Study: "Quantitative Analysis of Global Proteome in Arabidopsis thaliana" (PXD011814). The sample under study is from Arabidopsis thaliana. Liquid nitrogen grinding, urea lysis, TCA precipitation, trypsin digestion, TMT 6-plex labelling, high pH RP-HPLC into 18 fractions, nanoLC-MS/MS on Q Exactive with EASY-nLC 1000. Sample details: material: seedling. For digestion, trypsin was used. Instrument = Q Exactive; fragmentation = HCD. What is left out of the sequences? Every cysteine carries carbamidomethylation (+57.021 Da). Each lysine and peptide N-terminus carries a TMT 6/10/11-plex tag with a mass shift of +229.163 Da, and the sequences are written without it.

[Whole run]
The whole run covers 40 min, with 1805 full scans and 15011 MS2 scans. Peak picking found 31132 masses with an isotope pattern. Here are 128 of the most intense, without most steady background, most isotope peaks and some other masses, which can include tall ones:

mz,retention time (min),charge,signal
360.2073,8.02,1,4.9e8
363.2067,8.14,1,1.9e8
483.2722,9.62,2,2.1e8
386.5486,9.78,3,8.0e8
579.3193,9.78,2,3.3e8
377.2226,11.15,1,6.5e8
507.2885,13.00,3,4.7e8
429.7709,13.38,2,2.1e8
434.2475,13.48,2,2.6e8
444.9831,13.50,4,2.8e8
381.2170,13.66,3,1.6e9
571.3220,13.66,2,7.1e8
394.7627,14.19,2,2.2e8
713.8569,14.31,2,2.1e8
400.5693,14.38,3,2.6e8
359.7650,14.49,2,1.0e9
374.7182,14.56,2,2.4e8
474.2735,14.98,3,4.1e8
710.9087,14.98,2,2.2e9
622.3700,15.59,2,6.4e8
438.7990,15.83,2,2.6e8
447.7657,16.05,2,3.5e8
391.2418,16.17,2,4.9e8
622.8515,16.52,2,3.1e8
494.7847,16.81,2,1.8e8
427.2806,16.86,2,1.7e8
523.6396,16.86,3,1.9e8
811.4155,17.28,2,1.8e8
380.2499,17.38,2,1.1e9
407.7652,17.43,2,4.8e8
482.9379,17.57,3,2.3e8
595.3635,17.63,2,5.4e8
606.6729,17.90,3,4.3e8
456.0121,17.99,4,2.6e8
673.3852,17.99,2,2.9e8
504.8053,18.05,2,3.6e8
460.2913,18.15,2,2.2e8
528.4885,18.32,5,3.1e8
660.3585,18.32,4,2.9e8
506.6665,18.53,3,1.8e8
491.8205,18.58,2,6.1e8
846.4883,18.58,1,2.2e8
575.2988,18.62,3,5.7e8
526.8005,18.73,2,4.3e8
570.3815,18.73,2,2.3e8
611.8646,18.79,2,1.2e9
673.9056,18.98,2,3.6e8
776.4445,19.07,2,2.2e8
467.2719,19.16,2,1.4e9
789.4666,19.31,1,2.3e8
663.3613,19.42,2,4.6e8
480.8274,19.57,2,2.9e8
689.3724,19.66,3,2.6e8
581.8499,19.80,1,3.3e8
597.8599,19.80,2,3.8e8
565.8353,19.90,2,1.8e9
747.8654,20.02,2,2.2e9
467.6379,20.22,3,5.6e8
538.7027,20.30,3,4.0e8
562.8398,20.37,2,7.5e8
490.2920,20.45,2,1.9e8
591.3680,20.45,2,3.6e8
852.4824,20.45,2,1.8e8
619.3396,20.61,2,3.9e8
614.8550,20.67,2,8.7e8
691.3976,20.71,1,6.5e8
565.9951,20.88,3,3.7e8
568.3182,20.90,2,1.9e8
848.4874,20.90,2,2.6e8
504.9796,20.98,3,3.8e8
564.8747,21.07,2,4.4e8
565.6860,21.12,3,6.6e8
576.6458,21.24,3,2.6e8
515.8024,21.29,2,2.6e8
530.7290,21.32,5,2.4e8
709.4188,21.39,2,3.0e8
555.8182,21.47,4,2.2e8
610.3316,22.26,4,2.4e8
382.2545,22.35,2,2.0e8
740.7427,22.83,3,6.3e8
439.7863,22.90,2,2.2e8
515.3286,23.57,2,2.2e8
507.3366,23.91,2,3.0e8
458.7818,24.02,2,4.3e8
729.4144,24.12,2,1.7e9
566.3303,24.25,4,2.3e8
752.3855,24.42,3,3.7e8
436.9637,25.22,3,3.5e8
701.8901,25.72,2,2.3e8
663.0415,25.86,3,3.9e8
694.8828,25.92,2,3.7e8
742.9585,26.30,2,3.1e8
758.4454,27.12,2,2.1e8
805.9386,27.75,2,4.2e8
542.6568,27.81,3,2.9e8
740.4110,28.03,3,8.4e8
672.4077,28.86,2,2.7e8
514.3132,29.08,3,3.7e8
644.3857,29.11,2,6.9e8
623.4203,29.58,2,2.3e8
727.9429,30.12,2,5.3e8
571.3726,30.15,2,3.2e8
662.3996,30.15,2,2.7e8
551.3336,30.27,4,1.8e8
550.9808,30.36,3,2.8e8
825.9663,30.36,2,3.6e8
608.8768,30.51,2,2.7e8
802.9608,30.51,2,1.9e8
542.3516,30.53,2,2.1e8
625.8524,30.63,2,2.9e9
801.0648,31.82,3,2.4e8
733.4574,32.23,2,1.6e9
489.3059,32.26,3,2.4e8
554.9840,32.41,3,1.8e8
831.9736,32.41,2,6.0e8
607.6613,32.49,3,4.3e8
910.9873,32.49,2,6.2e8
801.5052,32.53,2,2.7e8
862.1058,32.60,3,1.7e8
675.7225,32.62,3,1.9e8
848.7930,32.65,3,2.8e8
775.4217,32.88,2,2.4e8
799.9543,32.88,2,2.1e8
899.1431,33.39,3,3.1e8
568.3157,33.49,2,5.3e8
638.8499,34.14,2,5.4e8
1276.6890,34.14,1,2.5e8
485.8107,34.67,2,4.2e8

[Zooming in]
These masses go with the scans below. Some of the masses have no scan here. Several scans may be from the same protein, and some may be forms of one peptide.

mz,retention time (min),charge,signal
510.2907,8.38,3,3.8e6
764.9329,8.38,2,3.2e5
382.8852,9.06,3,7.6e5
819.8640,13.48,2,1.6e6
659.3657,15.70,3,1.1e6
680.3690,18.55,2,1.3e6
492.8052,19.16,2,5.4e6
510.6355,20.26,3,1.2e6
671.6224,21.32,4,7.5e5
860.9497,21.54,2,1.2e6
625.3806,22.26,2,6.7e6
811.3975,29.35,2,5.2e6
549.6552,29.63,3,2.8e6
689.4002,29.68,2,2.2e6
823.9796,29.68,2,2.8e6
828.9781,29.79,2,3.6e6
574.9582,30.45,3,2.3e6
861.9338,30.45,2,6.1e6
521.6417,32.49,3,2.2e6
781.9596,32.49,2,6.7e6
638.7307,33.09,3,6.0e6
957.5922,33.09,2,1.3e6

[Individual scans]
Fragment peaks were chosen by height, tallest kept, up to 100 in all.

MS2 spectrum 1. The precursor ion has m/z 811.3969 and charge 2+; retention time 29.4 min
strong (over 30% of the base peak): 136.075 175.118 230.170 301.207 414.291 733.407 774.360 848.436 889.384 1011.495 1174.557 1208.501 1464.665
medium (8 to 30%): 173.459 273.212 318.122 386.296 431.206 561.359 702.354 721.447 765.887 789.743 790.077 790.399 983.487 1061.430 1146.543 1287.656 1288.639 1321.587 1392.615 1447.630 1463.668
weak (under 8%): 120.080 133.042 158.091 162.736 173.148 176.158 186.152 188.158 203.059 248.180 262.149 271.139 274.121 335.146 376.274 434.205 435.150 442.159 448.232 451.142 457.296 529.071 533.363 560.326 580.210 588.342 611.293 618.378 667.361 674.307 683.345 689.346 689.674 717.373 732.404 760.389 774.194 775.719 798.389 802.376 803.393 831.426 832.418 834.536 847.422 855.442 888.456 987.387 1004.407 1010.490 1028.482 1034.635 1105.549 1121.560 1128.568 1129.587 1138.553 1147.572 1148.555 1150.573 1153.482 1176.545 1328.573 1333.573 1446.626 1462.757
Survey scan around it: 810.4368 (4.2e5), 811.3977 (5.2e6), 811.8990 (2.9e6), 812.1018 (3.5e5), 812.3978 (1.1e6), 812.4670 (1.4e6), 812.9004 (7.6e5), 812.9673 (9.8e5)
Annotation: F immonium (120.080), C(cam) immonium (133.042), Y immonium (136.075), y1-NH3 (158.091), y1 (175.118), tag ion (230.170), a1 (273.212), int IC (274.121), b1 (301.207), y2-NH3 (318.122), y2 (335.146), a2 (386.296), b2 (414.291), y3-NH3 (431.206), int FGDD (435.150), int DYY (442.159), y3 (448.232), int GDDY (451.142), a3 (533.363), b3 (561.359), y4 (611.293), b4 (618.378), b5 (733.407), y5 (774.360), b6 (848.436), y6 (889.384), y7-NH3 (987.387), y7 (1004.407), b7 (1011.495), y8 (1061.430), b8 (1174.557), y9 (1208.501), y10 (1321.587)
Best hit: ALFGDDYYICR (confidence 99%)
Protein: soluble epoxide hydrolase (At4g02340, A0A178V3C7)

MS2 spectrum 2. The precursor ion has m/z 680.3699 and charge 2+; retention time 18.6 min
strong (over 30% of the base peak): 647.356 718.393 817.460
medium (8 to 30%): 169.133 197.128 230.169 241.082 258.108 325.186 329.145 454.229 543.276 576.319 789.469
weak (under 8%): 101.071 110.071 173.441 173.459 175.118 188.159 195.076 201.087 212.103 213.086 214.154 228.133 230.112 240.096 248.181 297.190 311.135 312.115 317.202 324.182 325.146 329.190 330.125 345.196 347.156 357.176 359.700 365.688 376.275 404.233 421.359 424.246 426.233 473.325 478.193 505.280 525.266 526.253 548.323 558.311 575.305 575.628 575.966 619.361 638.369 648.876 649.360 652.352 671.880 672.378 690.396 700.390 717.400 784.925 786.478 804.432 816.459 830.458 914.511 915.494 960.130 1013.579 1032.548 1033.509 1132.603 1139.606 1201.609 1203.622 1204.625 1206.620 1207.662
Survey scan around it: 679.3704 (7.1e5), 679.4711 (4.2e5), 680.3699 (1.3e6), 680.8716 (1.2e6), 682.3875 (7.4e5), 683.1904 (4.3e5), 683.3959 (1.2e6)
Annotation: Q immonium (101.071), int VP-CO (169.133), int VP (197.128), y2-H2O (201.087), int VQ (228.133), int QE-CO (230.112), tag ion (230.169), int QE-H2O (240.096), int QE (258.108), b1 (317.202), int PVQ (325.186), y3-H2O (329.145), y3-NH3 (330.125), y3 (347.156), int VQE (357.176), b2 (404.233), int PVQE (454.229), b3 (505.280), y5-H2O (525.266), y5-NH3 (526.253), y5 (543.276), a4 (548.323), b4-H2O (558.311), b4 (576.319), a5 (619.361), b5 (647.356), a6 (690.396), b6 (718.393), a7 (789.469), b7 (817.460), b8 (914.511), b9 (1013.579)
Best hit: SSTAAAVPVQEA (confidence 99%)
Protein: PTI1-like tyrosine-protein kinase 3 (PTI13, B9DFG5)

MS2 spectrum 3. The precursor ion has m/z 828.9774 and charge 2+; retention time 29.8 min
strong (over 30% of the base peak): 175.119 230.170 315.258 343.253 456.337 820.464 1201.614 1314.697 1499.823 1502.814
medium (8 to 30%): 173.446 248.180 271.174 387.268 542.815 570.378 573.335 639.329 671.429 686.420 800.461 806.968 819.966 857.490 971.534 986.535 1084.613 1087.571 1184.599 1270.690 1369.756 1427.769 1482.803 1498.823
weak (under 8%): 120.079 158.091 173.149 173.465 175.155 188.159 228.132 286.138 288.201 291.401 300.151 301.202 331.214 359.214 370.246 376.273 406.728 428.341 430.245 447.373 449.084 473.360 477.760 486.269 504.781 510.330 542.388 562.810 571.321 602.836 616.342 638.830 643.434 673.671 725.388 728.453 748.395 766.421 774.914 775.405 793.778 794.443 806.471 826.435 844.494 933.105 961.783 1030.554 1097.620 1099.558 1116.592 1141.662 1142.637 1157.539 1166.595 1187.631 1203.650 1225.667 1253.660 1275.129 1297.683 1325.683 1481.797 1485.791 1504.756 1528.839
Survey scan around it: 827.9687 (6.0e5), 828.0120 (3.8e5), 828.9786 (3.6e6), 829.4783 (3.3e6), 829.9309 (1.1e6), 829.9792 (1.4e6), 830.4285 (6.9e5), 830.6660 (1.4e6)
Annotation: y1-NH3 (158.091), y1 (175.119), int LN (228.132), tag ion (230.170), y2-NH3 (271.174), int GEV (286.138), y2 (288.201), a1 (315.258), b1 (343.253), y3-NH3 (370.246), y3 (387.268), a2 (428.341), b2 (456.337), a3 (542.388), b3 (570.378), y5 (573.335), a4 (643.434), b4 (671.429), y6 (686.420), b5 (728.453), y7 (800.461), precursor-H2O++ (819.966), precursor-NH3++ (820.464), b6 (857.490), b7 (971.534), y9 (986.535), b8 (1084.613), y10 (1087.571), y11-NH3 (1184.599), y11 (1201.614), b10-NH3 (1253.660), b10 (1270.690), y12-NH3 (1297.683), y12 (1314.697), b11 (1369.756)
Best hit: ILNTGENLGEVLR (confidence 99%)
Protein: Transmembrane 9 superfamily member 6 (TMN6, Q9C720)

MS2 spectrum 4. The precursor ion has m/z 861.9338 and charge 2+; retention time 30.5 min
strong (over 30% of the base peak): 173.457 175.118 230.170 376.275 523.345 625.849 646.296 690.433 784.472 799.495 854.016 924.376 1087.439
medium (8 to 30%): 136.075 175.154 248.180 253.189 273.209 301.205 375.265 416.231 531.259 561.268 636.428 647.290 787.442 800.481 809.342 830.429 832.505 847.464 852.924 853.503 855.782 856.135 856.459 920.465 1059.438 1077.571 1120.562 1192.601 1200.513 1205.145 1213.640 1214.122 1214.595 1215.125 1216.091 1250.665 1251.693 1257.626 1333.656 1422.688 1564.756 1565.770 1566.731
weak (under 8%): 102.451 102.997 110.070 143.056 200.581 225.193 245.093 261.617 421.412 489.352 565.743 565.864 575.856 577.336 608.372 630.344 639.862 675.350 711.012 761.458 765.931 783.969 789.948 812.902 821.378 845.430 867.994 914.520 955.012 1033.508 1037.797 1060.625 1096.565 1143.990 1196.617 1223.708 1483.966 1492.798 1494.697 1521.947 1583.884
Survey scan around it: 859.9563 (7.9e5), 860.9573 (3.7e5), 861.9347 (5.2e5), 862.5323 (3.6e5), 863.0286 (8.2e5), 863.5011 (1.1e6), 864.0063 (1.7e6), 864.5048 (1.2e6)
Annotation: Y immonium (136.075), tag ion (230.170), a1 (273.209), b1 (301.205), y1 (376.275), b2 (416.231), y2 (523.345), b3 (531.259), y3 (636.428), b4 (646.296), y4 (799.495), b5 (809.342), precursor-H2O++ (852.924), y5 (914.520), b6 (924.376), a7 (1059.438), y6 (1077.571), b7 (1087.439), y7 (1192.601), b8 (1200.513), y9 (1422.688)
Best hit: ADDDYDYLFK (confidence 99%)
Protein: Ras-related protein RABA1d (RABA1D, Q9SN35) (or a close relative)

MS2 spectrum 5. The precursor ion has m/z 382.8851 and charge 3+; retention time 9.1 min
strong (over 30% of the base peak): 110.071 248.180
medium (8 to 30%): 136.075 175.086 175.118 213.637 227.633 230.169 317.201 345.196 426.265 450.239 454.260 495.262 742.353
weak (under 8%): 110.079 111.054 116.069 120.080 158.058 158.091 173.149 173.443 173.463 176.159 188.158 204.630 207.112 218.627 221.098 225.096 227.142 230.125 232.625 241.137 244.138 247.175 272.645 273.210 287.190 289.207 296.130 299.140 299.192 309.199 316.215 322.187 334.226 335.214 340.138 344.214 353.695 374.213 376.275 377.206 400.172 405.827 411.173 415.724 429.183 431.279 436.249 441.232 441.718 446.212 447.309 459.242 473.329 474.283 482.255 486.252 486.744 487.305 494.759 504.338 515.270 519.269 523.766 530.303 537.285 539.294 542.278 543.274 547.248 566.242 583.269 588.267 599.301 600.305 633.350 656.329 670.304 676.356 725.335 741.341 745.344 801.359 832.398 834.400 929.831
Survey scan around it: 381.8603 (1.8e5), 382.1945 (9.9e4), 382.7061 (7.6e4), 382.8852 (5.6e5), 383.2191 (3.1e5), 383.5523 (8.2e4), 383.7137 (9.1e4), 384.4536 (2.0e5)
Annotation: no ion series assigned
Best hit: not identified

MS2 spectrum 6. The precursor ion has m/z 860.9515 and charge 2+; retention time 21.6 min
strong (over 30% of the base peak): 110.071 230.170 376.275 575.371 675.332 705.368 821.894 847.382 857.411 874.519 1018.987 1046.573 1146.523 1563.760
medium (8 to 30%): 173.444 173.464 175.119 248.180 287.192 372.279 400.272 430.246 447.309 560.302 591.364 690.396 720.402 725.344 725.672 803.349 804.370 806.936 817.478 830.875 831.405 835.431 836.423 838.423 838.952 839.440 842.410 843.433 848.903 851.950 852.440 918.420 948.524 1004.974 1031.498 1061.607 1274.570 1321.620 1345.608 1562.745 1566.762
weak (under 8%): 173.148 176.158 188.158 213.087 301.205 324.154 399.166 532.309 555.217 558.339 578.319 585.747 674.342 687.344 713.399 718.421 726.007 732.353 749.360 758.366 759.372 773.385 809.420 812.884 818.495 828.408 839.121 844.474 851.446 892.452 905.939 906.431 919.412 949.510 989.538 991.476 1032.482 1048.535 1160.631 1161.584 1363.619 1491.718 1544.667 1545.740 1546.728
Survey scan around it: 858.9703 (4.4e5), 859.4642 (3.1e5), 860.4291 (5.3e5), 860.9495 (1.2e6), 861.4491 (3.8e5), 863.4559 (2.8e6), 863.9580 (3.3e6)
Annotation: tag ion (230.170), b1 (287.192), a2 (372.279), y1 (376.275), b2 (400.272), y2 (447.309), a3 (532.309), y3-NH3 (558.339), b3 (560.302), y3 (575.371), b4 (675.332), y4 (690.396), b5 (732.353), b6 (847.382), precursor-H2O++ (851.950), precursor-NH3++ (852.440), y6 (874.519), b7 (918.420), y7 (989.538), b8 (1031.498), y8 (1046.573), b9 (1146.523), y9 (1161.584), b10 (1274.570), y10 (1321.620), b11 (1345.608)
Best hit: GLCDGDALDQAK (confidence 99%)
Protein: Pentatricopeptide repeat-containing protein At1g10270 (GRP23, Q9SY69)

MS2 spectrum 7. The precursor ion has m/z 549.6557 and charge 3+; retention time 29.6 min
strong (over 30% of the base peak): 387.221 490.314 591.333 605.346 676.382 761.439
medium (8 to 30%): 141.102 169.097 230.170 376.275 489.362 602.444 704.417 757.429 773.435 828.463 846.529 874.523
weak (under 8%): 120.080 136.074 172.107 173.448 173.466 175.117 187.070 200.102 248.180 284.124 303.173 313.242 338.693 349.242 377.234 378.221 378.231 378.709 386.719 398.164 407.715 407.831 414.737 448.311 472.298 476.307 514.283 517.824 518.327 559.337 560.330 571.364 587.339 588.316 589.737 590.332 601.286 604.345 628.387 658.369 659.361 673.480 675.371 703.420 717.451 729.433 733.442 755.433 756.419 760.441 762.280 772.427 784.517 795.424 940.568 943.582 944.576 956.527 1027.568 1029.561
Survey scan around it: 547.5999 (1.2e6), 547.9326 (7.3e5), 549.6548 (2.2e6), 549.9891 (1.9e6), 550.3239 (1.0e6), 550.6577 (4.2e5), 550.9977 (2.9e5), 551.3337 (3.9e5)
Annotation: F immonium (120.080), int PA-CO (141.102), int PA (169.097), int AN(deam) (187.070), tag ion (230.170), int PAN(deam) (284.124), y3++ (303.173), y4++ (338.693), a1 (349.242), y1 (376.275), b1 (377.234), y5-NH3++ (378.709), y5++ (387.221), int PAN(deam)N (398.164), a2 (448.311), b2 (476.307), y2 (490.314), y3-NH3 (588.316), b3 (591.333), y3 (605.346), y4-H2O (658.369), y4-NH3 (659.361), y4 (676.382), b4 (704.417), a5 (733.442), b5 (761.439), y5 (773.435), a6 (846.529), b6 (874.523)
Best hit: FVDIGIPAN(deam)NK (confidence 90%) or FVDIGIPANN(deam)K (confidence 5%)
Protein: Small ribosomal subunit protein uS2z (RPSaA, Q08682) (or a close relative)

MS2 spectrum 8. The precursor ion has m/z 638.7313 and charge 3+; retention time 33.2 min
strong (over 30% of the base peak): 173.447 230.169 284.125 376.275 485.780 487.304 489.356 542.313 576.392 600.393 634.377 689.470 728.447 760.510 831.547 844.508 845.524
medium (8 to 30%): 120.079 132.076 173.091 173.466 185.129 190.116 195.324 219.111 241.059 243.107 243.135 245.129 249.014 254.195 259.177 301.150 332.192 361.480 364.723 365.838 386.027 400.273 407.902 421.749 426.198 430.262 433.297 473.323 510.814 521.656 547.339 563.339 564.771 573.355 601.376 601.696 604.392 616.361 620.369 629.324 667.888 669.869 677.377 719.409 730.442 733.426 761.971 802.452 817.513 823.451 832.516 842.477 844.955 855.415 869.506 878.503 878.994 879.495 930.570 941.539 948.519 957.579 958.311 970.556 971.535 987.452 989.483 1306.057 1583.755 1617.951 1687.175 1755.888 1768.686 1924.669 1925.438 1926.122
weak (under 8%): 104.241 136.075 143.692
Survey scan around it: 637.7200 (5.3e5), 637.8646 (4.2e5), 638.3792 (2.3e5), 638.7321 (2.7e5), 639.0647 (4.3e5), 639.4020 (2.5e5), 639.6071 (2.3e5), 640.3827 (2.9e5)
Annotation: tag ion (230.169), y1 (376.275), b2 (400.273), b3 (487.304), y2 (489.356), y3 (576.392), b4 (600.393), y4 (689.470), b5 (728.447), y5 (760.510), y6 (831.547), b6 (842.477), b7 (970.556)
Best hit: VASIQNQLAALSLK (confidence 99%)
Protein: Ribonuclease TUDOR 2 (TSN2, Q9FLT0)

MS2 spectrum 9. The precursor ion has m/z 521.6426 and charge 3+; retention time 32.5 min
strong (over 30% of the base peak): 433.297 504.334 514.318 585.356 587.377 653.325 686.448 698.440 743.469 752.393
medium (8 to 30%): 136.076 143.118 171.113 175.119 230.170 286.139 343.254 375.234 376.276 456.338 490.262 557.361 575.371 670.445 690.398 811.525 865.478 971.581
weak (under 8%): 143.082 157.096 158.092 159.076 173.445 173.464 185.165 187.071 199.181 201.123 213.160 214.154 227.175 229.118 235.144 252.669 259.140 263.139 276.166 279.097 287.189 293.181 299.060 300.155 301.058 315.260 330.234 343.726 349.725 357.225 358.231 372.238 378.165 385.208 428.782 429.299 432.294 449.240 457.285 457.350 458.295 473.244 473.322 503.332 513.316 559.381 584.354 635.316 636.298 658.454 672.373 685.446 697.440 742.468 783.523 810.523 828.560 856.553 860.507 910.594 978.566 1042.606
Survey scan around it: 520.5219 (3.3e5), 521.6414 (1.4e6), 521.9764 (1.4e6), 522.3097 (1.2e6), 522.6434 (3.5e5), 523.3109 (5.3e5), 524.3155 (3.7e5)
Annotation: Y immonium (136.076), int AV-CO (143.118), int VG (157.096), y1-NH3 (158.092), int AV (171.113), y1 (175.119), int LV-CO (185.165), int LL-CO (199.181), int VT (201.123), int LV (213.160), int LL (227.175), tag ion (230.170), int VY-CO (235.144), y2-NH3 (259.140), int VY (263.139), y2 (276.166), int YD (279.097), b1 (287.189), a2 (330.234), y3-H2O (357.225), b2 (358.231), y3 (375.234), int VYD (378.165), a3 (429.299), y4 (490.262), b4 (514.318), a5 (557.361), b5 (585.356), y5-H2O (635.316), y5-NH3 (636.298), y5 (653.325), a6 (670.445), b6 (698.440), y6 (752.393), a7 (783.523), b7 (811.525), y7 (865.478), b8 (910.594), y8 (978.566)
Best hit: GAVGALLVYDVTR (confidence 85%) or GAVGALLVYDISR (confidence 15%)
Protein: Ras-related protein RABA1d (RABA1D, Q9SN35) (or a close relative)

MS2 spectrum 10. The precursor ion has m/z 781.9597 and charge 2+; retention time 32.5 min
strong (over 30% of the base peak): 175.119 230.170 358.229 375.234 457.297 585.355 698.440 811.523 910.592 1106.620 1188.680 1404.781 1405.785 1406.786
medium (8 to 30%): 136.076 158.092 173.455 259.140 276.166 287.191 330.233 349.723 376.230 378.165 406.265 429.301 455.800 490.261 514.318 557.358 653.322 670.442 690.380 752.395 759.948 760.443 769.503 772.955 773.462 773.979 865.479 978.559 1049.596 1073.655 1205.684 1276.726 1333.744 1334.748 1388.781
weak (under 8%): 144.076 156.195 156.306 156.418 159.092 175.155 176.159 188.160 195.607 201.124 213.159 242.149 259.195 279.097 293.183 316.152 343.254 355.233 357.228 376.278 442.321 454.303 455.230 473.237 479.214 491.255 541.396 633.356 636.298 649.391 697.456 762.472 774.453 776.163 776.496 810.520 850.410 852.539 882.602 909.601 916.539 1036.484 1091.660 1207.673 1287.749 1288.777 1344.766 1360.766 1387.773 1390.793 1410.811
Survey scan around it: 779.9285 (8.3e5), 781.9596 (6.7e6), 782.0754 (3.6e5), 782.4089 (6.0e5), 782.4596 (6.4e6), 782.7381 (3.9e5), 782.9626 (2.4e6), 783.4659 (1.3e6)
The same neutral mass as scan 9, at another charge and at about the same time. The peaks in common include that scan's y1, y2, y3, y4, y5, y6, y7 and y8.
Annotation: Y immonium (136.076), y1-NH3 (158.092), y1 (175.119), int VT (201.124), int LV (213.159), tag ion (230.170), int GAL (242.149), y2-NH3 (259.140), a1 (259.195), y2 (276.166), int YD (279.097), b1 (287.191), int DVT (316.152), a2 (330.233), int GALL (355.233), y3-H2O (357.228), b2 (358.229), y3 (375.234), int VYD (378.165), a3 (429.301), b3 (457.297), y4-NH3 (473.237), int YDVT (479.214), y4 (490.261), b4 (514.318), a5 (557.358), b5 (585.355), y5-NH3 (636.298), y5 (653.322), a6 (670.442), b6 (698.440), y6 (752.395), precursor-H2O++ (772.955), precursor-H2O++ M+1 (773.462), b7 (811.523), y7 (865.479), a8 (882.602), b8 (910.592), y8 (978.559), y9 (1049.596), b9 (1073.655), y10 (1106.620), b10 (1188.680), y11 (1205.684), y12 (1276.726), b11 (1287.749)
Best hit: GAVGALLVYDVTR (confidence 99%)
Protein: Ras-related protein RABA1d (RABA1D, Q9SN35) (or a close relative)

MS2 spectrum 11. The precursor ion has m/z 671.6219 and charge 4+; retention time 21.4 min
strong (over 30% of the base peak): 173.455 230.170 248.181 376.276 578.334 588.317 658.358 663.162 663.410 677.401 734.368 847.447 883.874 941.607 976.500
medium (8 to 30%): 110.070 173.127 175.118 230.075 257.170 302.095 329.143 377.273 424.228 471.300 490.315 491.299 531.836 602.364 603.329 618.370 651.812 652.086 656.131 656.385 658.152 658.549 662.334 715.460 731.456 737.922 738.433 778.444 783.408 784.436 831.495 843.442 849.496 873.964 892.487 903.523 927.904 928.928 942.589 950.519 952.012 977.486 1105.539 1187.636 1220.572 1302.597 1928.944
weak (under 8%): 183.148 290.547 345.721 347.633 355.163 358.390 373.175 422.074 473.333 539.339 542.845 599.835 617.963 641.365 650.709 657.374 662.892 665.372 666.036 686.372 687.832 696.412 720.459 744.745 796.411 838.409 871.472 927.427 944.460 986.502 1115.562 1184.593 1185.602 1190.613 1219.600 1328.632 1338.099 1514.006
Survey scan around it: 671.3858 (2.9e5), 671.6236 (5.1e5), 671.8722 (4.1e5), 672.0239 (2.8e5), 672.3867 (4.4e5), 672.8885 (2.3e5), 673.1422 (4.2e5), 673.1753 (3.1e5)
Annotation: H immonium (110.070), tag ion (230.170), y2++ (257.170), y1 (376.276), y5++ (542.845), b3 (588.317), y8++ (720.459), b5 (784.436), y10++ (849.496), b6 (871.472), y12++ (950.519), b7 (986.502), b8 (1115.562)
Best hit: QTEPVSDEEIEIKDVHK (confidence 90%)
Protein: Protein trichome birefringence-like 24 (TBL24, Q8H1R3)

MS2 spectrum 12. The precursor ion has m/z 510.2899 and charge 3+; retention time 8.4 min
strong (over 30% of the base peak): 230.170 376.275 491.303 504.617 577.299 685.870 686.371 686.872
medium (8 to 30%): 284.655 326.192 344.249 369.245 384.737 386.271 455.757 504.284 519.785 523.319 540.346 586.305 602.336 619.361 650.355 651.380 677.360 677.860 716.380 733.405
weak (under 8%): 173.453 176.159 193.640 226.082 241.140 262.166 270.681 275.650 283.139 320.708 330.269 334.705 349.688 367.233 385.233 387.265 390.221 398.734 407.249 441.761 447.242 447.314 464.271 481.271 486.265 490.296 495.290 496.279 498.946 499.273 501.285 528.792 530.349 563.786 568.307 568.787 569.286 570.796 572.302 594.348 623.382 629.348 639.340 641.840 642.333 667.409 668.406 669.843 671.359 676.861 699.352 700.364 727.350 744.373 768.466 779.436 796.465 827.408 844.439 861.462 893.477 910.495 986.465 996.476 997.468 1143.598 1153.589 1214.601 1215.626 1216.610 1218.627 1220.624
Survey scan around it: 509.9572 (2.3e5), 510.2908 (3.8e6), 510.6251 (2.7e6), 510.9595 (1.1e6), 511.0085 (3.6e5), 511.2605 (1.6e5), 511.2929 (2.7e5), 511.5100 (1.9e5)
Annotation: b1++ (193.640), tag ion (230.170), b3-NH3++ (262.166), int PGQ (283.139), b4-NH3++ (326.192), b4++ (334.705), y1 (376.275), b1 (386.271), b5-NH3++ (390.221), b5++ (398.734), b6-NH3++ (447.242), b6++ (455.757), y2 (491.303), precursor-H2O+++ (504.284), precursor-NH3+++ (504.617), b7++ (519.785), b3-NH3 (523.319), b3 (540.346), y8-NH3++ (563.786), b8-NH3++ (568.787), b8-NH3++ M+1 (569.286), y8++ (572.302), b8++ (577.299), y3-NH3 (602.336), y3 (619.361), b4-NH3 (651.380), b4 (668.406), y4-NH3 (716.380), y4 (733.405), a5 (768.466), b5-NH3 (779.436), b5 (796.465), y5-NH3 (844.439), y5 (861.462), b6-NH3 (893.477), y8 (1143.598), b8 (1153.589)
Best hit: RPGQQNQDK (confidence 99%)
Protein: Ribonuclease TUDOR 2 (TSN2, Q9FLT0)

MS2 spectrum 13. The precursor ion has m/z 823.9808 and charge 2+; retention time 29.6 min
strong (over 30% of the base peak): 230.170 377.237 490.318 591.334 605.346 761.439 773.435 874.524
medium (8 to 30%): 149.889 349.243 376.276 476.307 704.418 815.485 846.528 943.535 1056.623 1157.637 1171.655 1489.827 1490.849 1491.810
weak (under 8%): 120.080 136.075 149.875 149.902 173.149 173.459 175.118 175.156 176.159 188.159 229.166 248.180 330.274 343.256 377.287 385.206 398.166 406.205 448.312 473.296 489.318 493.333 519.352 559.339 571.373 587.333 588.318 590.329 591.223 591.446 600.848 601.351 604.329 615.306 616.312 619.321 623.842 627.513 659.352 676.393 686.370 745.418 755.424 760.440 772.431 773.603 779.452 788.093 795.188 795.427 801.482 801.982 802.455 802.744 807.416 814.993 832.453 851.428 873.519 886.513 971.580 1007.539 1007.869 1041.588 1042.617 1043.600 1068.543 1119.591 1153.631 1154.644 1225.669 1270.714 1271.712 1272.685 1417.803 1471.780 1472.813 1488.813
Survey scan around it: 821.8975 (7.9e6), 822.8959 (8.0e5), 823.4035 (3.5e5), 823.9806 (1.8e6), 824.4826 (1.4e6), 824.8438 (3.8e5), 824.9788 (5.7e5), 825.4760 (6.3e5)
Same neutral mass as scan 7, at another charge and at about the same time. Recurring here: that scan's b3, b4, b5, b6, y1, y2, y3 and y5.
Annotation: F immonium (120.080), tag ion (230.170), a1 (349.243), y1 (376.276), b1 (377.237), int VDIG (385.206), int PAN(deam)N (398.166), a2 (448.312), y2-NH3 (473.296), b2 (476.307), y2 (490.318), y3-H2O (587.333), y3-NH3 (588.318), b3 (591.334), y3 (605.346), y4-NH3 (659.352), b4 (704.418), b5 (761.439), y5 (773.435), a6 (846.528), b6 (874.524), y6 (886.513), y7 (943.535), b7 (971.580), b8 (1042.617), y8 (1056.623), y9-H2O (1153.631), b9 (1157.637), y9 (1171.655), y10 (1270.714), y10 M+1 (1271.712)
Best hit: FVDIGIPAN(deam)NK (confidence 99%)
Protein: Small ribosomal subunit protein uS2z (RPSaA, Q08682) (or a close relative)

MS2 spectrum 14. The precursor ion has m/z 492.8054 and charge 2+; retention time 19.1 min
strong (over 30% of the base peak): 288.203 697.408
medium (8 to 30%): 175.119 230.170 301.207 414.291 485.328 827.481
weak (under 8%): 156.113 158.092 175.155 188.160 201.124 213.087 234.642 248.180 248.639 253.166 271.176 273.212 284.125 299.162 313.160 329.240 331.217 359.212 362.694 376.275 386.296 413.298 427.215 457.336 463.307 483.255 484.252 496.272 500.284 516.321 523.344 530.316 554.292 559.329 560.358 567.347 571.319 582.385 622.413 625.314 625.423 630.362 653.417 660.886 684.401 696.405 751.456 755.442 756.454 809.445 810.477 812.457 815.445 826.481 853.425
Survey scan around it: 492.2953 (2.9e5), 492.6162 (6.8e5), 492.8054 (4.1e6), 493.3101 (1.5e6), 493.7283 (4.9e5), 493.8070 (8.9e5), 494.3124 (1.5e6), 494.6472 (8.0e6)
Annotation: y1-NH3 (158.092), y1 (175.119), int PD (213.087), tag ion (230.170), y2-NH3 (271.176), a1 (273.212), int APD (284.125), y2 (288.203), b1 (301.207), a2 (386.296), b2 (414.291), a3 (457.336), y4-NH3 (483.255), b3 (485.328), y4 (500.284), y5-NH3 (554.292), y5 (571.319), b4 (582.385), y6 (684.401), b5 (697.408)
Best hit: AIAPDLR (confidence 99%)
Protein: soluble epoxide hydrolase (At4g02340, A0A178V3C7)

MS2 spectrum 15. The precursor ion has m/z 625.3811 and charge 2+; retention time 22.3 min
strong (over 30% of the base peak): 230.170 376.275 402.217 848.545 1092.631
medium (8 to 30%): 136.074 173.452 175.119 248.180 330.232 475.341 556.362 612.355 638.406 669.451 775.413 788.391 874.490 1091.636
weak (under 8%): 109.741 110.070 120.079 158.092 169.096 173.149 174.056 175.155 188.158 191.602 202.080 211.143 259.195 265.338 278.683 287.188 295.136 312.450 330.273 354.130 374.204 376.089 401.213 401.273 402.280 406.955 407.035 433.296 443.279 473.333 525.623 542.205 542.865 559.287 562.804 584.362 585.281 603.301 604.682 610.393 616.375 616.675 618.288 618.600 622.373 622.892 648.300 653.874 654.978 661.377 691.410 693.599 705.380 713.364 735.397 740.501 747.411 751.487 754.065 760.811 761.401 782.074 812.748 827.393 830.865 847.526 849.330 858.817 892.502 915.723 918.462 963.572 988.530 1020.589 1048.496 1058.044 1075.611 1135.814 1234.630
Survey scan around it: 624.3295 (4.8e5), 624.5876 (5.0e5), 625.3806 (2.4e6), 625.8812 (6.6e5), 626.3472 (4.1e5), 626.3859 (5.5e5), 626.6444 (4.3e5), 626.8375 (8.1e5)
Annotation: Y immonium (136.074), int PL (211.143), tag ion (230.170), a1 (259.195), b1 (287.188), int PLY (374.204), y1 (376.275), b2 (402.217), y2 (475.341), a4 (584.362), b4 (612.355), precursor-H2O++ (616.375), y3 (638.406), y4 (751.487), b5 (775.413), y5 (848.545), b6 (874.490), y6 (963.572)
Best hit: GDPLYVK (confidence 99%)
Protein: Transmembrane 9 superfamily member 6 (TMN6, Q9C720) (or a close relative)

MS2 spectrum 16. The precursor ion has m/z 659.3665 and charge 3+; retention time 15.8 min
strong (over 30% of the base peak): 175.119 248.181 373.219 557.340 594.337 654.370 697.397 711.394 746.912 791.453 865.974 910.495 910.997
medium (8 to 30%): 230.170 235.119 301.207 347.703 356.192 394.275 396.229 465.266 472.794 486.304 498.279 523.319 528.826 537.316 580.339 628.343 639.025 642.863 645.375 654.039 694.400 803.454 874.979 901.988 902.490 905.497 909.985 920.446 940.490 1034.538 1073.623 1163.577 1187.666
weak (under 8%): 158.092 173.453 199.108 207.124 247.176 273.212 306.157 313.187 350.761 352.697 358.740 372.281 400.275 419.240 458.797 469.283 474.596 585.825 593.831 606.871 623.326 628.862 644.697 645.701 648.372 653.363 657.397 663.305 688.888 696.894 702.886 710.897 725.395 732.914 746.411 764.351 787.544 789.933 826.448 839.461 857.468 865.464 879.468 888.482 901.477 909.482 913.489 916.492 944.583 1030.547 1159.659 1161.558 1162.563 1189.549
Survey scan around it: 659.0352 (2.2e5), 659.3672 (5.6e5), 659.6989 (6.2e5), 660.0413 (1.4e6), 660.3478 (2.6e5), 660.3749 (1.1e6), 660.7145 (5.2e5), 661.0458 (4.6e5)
Annotation: y1-NH3 (158.092), y1 (175.119), tag ion (230.170), b2++ (350.761), b3++ (394.275), b6++ (528.826), b7++ (557.340), b8++ (606.871), precursor-H2O+++ (653.363), b9++ (657.397), y7 (663.305), y8 (764.351), b3 (787.544), b15++ (901.477), y10 (920.446), y13 (1189.549)
Best hit: KISPGDGVTTSGAGDR (confidence 90%)
Protein: Ribonuclease TUDOR 2 (TSN2, Q9FLT0)

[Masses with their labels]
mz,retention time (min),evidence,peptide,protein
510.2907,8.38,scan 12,RPGQQNQDK,TSN2
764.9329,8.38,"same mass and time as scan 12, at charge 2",RPGQQNQDK,TSN2
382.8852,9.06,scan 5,unassigned,-
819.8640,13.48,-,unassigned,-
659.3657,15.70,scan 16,KISPGDGVTTSGAGDR,TSN2
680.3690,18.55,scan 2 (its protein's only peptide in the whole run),SSTAAAVPVQEA,PTI13 (rests on one peptide)
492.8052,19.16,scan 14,AIAPDLR,soluble epoxide hydrolase (A0A178V3C7)
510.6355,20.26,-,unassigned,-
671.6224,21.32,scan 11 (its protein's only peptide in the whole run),QTEPVSDEEIEIKDVHK,TBL24 (rests on one peptide)
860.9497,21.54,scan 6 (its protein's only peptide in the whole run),GLCDGDALDQAK,GRP23 (rests on one peptide)
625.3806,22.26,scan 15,GDPLYVK,TMN6 (or a close relative)
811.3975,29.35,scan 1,ALFGDDYYICR,soluble epoxide hydrolase (A0A178V3C7)
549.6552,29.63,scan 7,FVDIGIPAN(deam)NK (site uncertain),RPSaA (or a close relative)
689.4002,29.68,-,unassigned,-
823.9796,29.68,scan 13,FVDIGIPAN(deam)NK,RPSaA (or a close relative)
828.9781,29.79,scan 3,ILNTGENLGEVLR,TMN6
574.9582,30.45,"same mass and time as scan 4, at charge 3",ADDDYDYLFK,RABA1D (or a close relative)
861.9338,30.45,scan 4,ADDDYDYLFK,RABA1D (or a close relative)
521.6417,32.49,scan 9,GAVGALLVYDVTR,RABA1D (or a close relative)
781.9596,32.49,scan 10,GAVGALLVYDVTR,RABA1D (or a close relative)
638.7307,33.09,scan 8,VASIQNQLAALSLK,TSN2
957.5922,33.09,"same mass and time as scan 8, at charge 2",VASIQNQLAALSLK,TSN2

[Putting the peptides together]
- Scans 1 and 14: 2 peptides of soluble epoxide hydrolase (At4g02340, A0A178V3C7). These scans cover residues 54-60 and 143-153 of its 324 residues.
- Scans 3 and 15: 2 peptides of Transmembrane 9 superfamily member 6 (TMN6, Q9C720). These scans cover residues 37-43 and 69-81 of its 637 residues. 1 of the peptides could also come from a close relative.
- Scans 4, 9 and 10: 2 peptides of Ras-related protein RABA1d (RABA1D, Q9SN35). These scans cover residues 6-15 and 85-97 of its 214 residues. Each could also come from a close relative.
- Scans 8, 12 and 16: 3 peptides of Ribonuclease TUDOR 2 (TSN2, Q9FLT0). These scans cover residues 120-128, 463-478 and 756-769 of its 985 residues.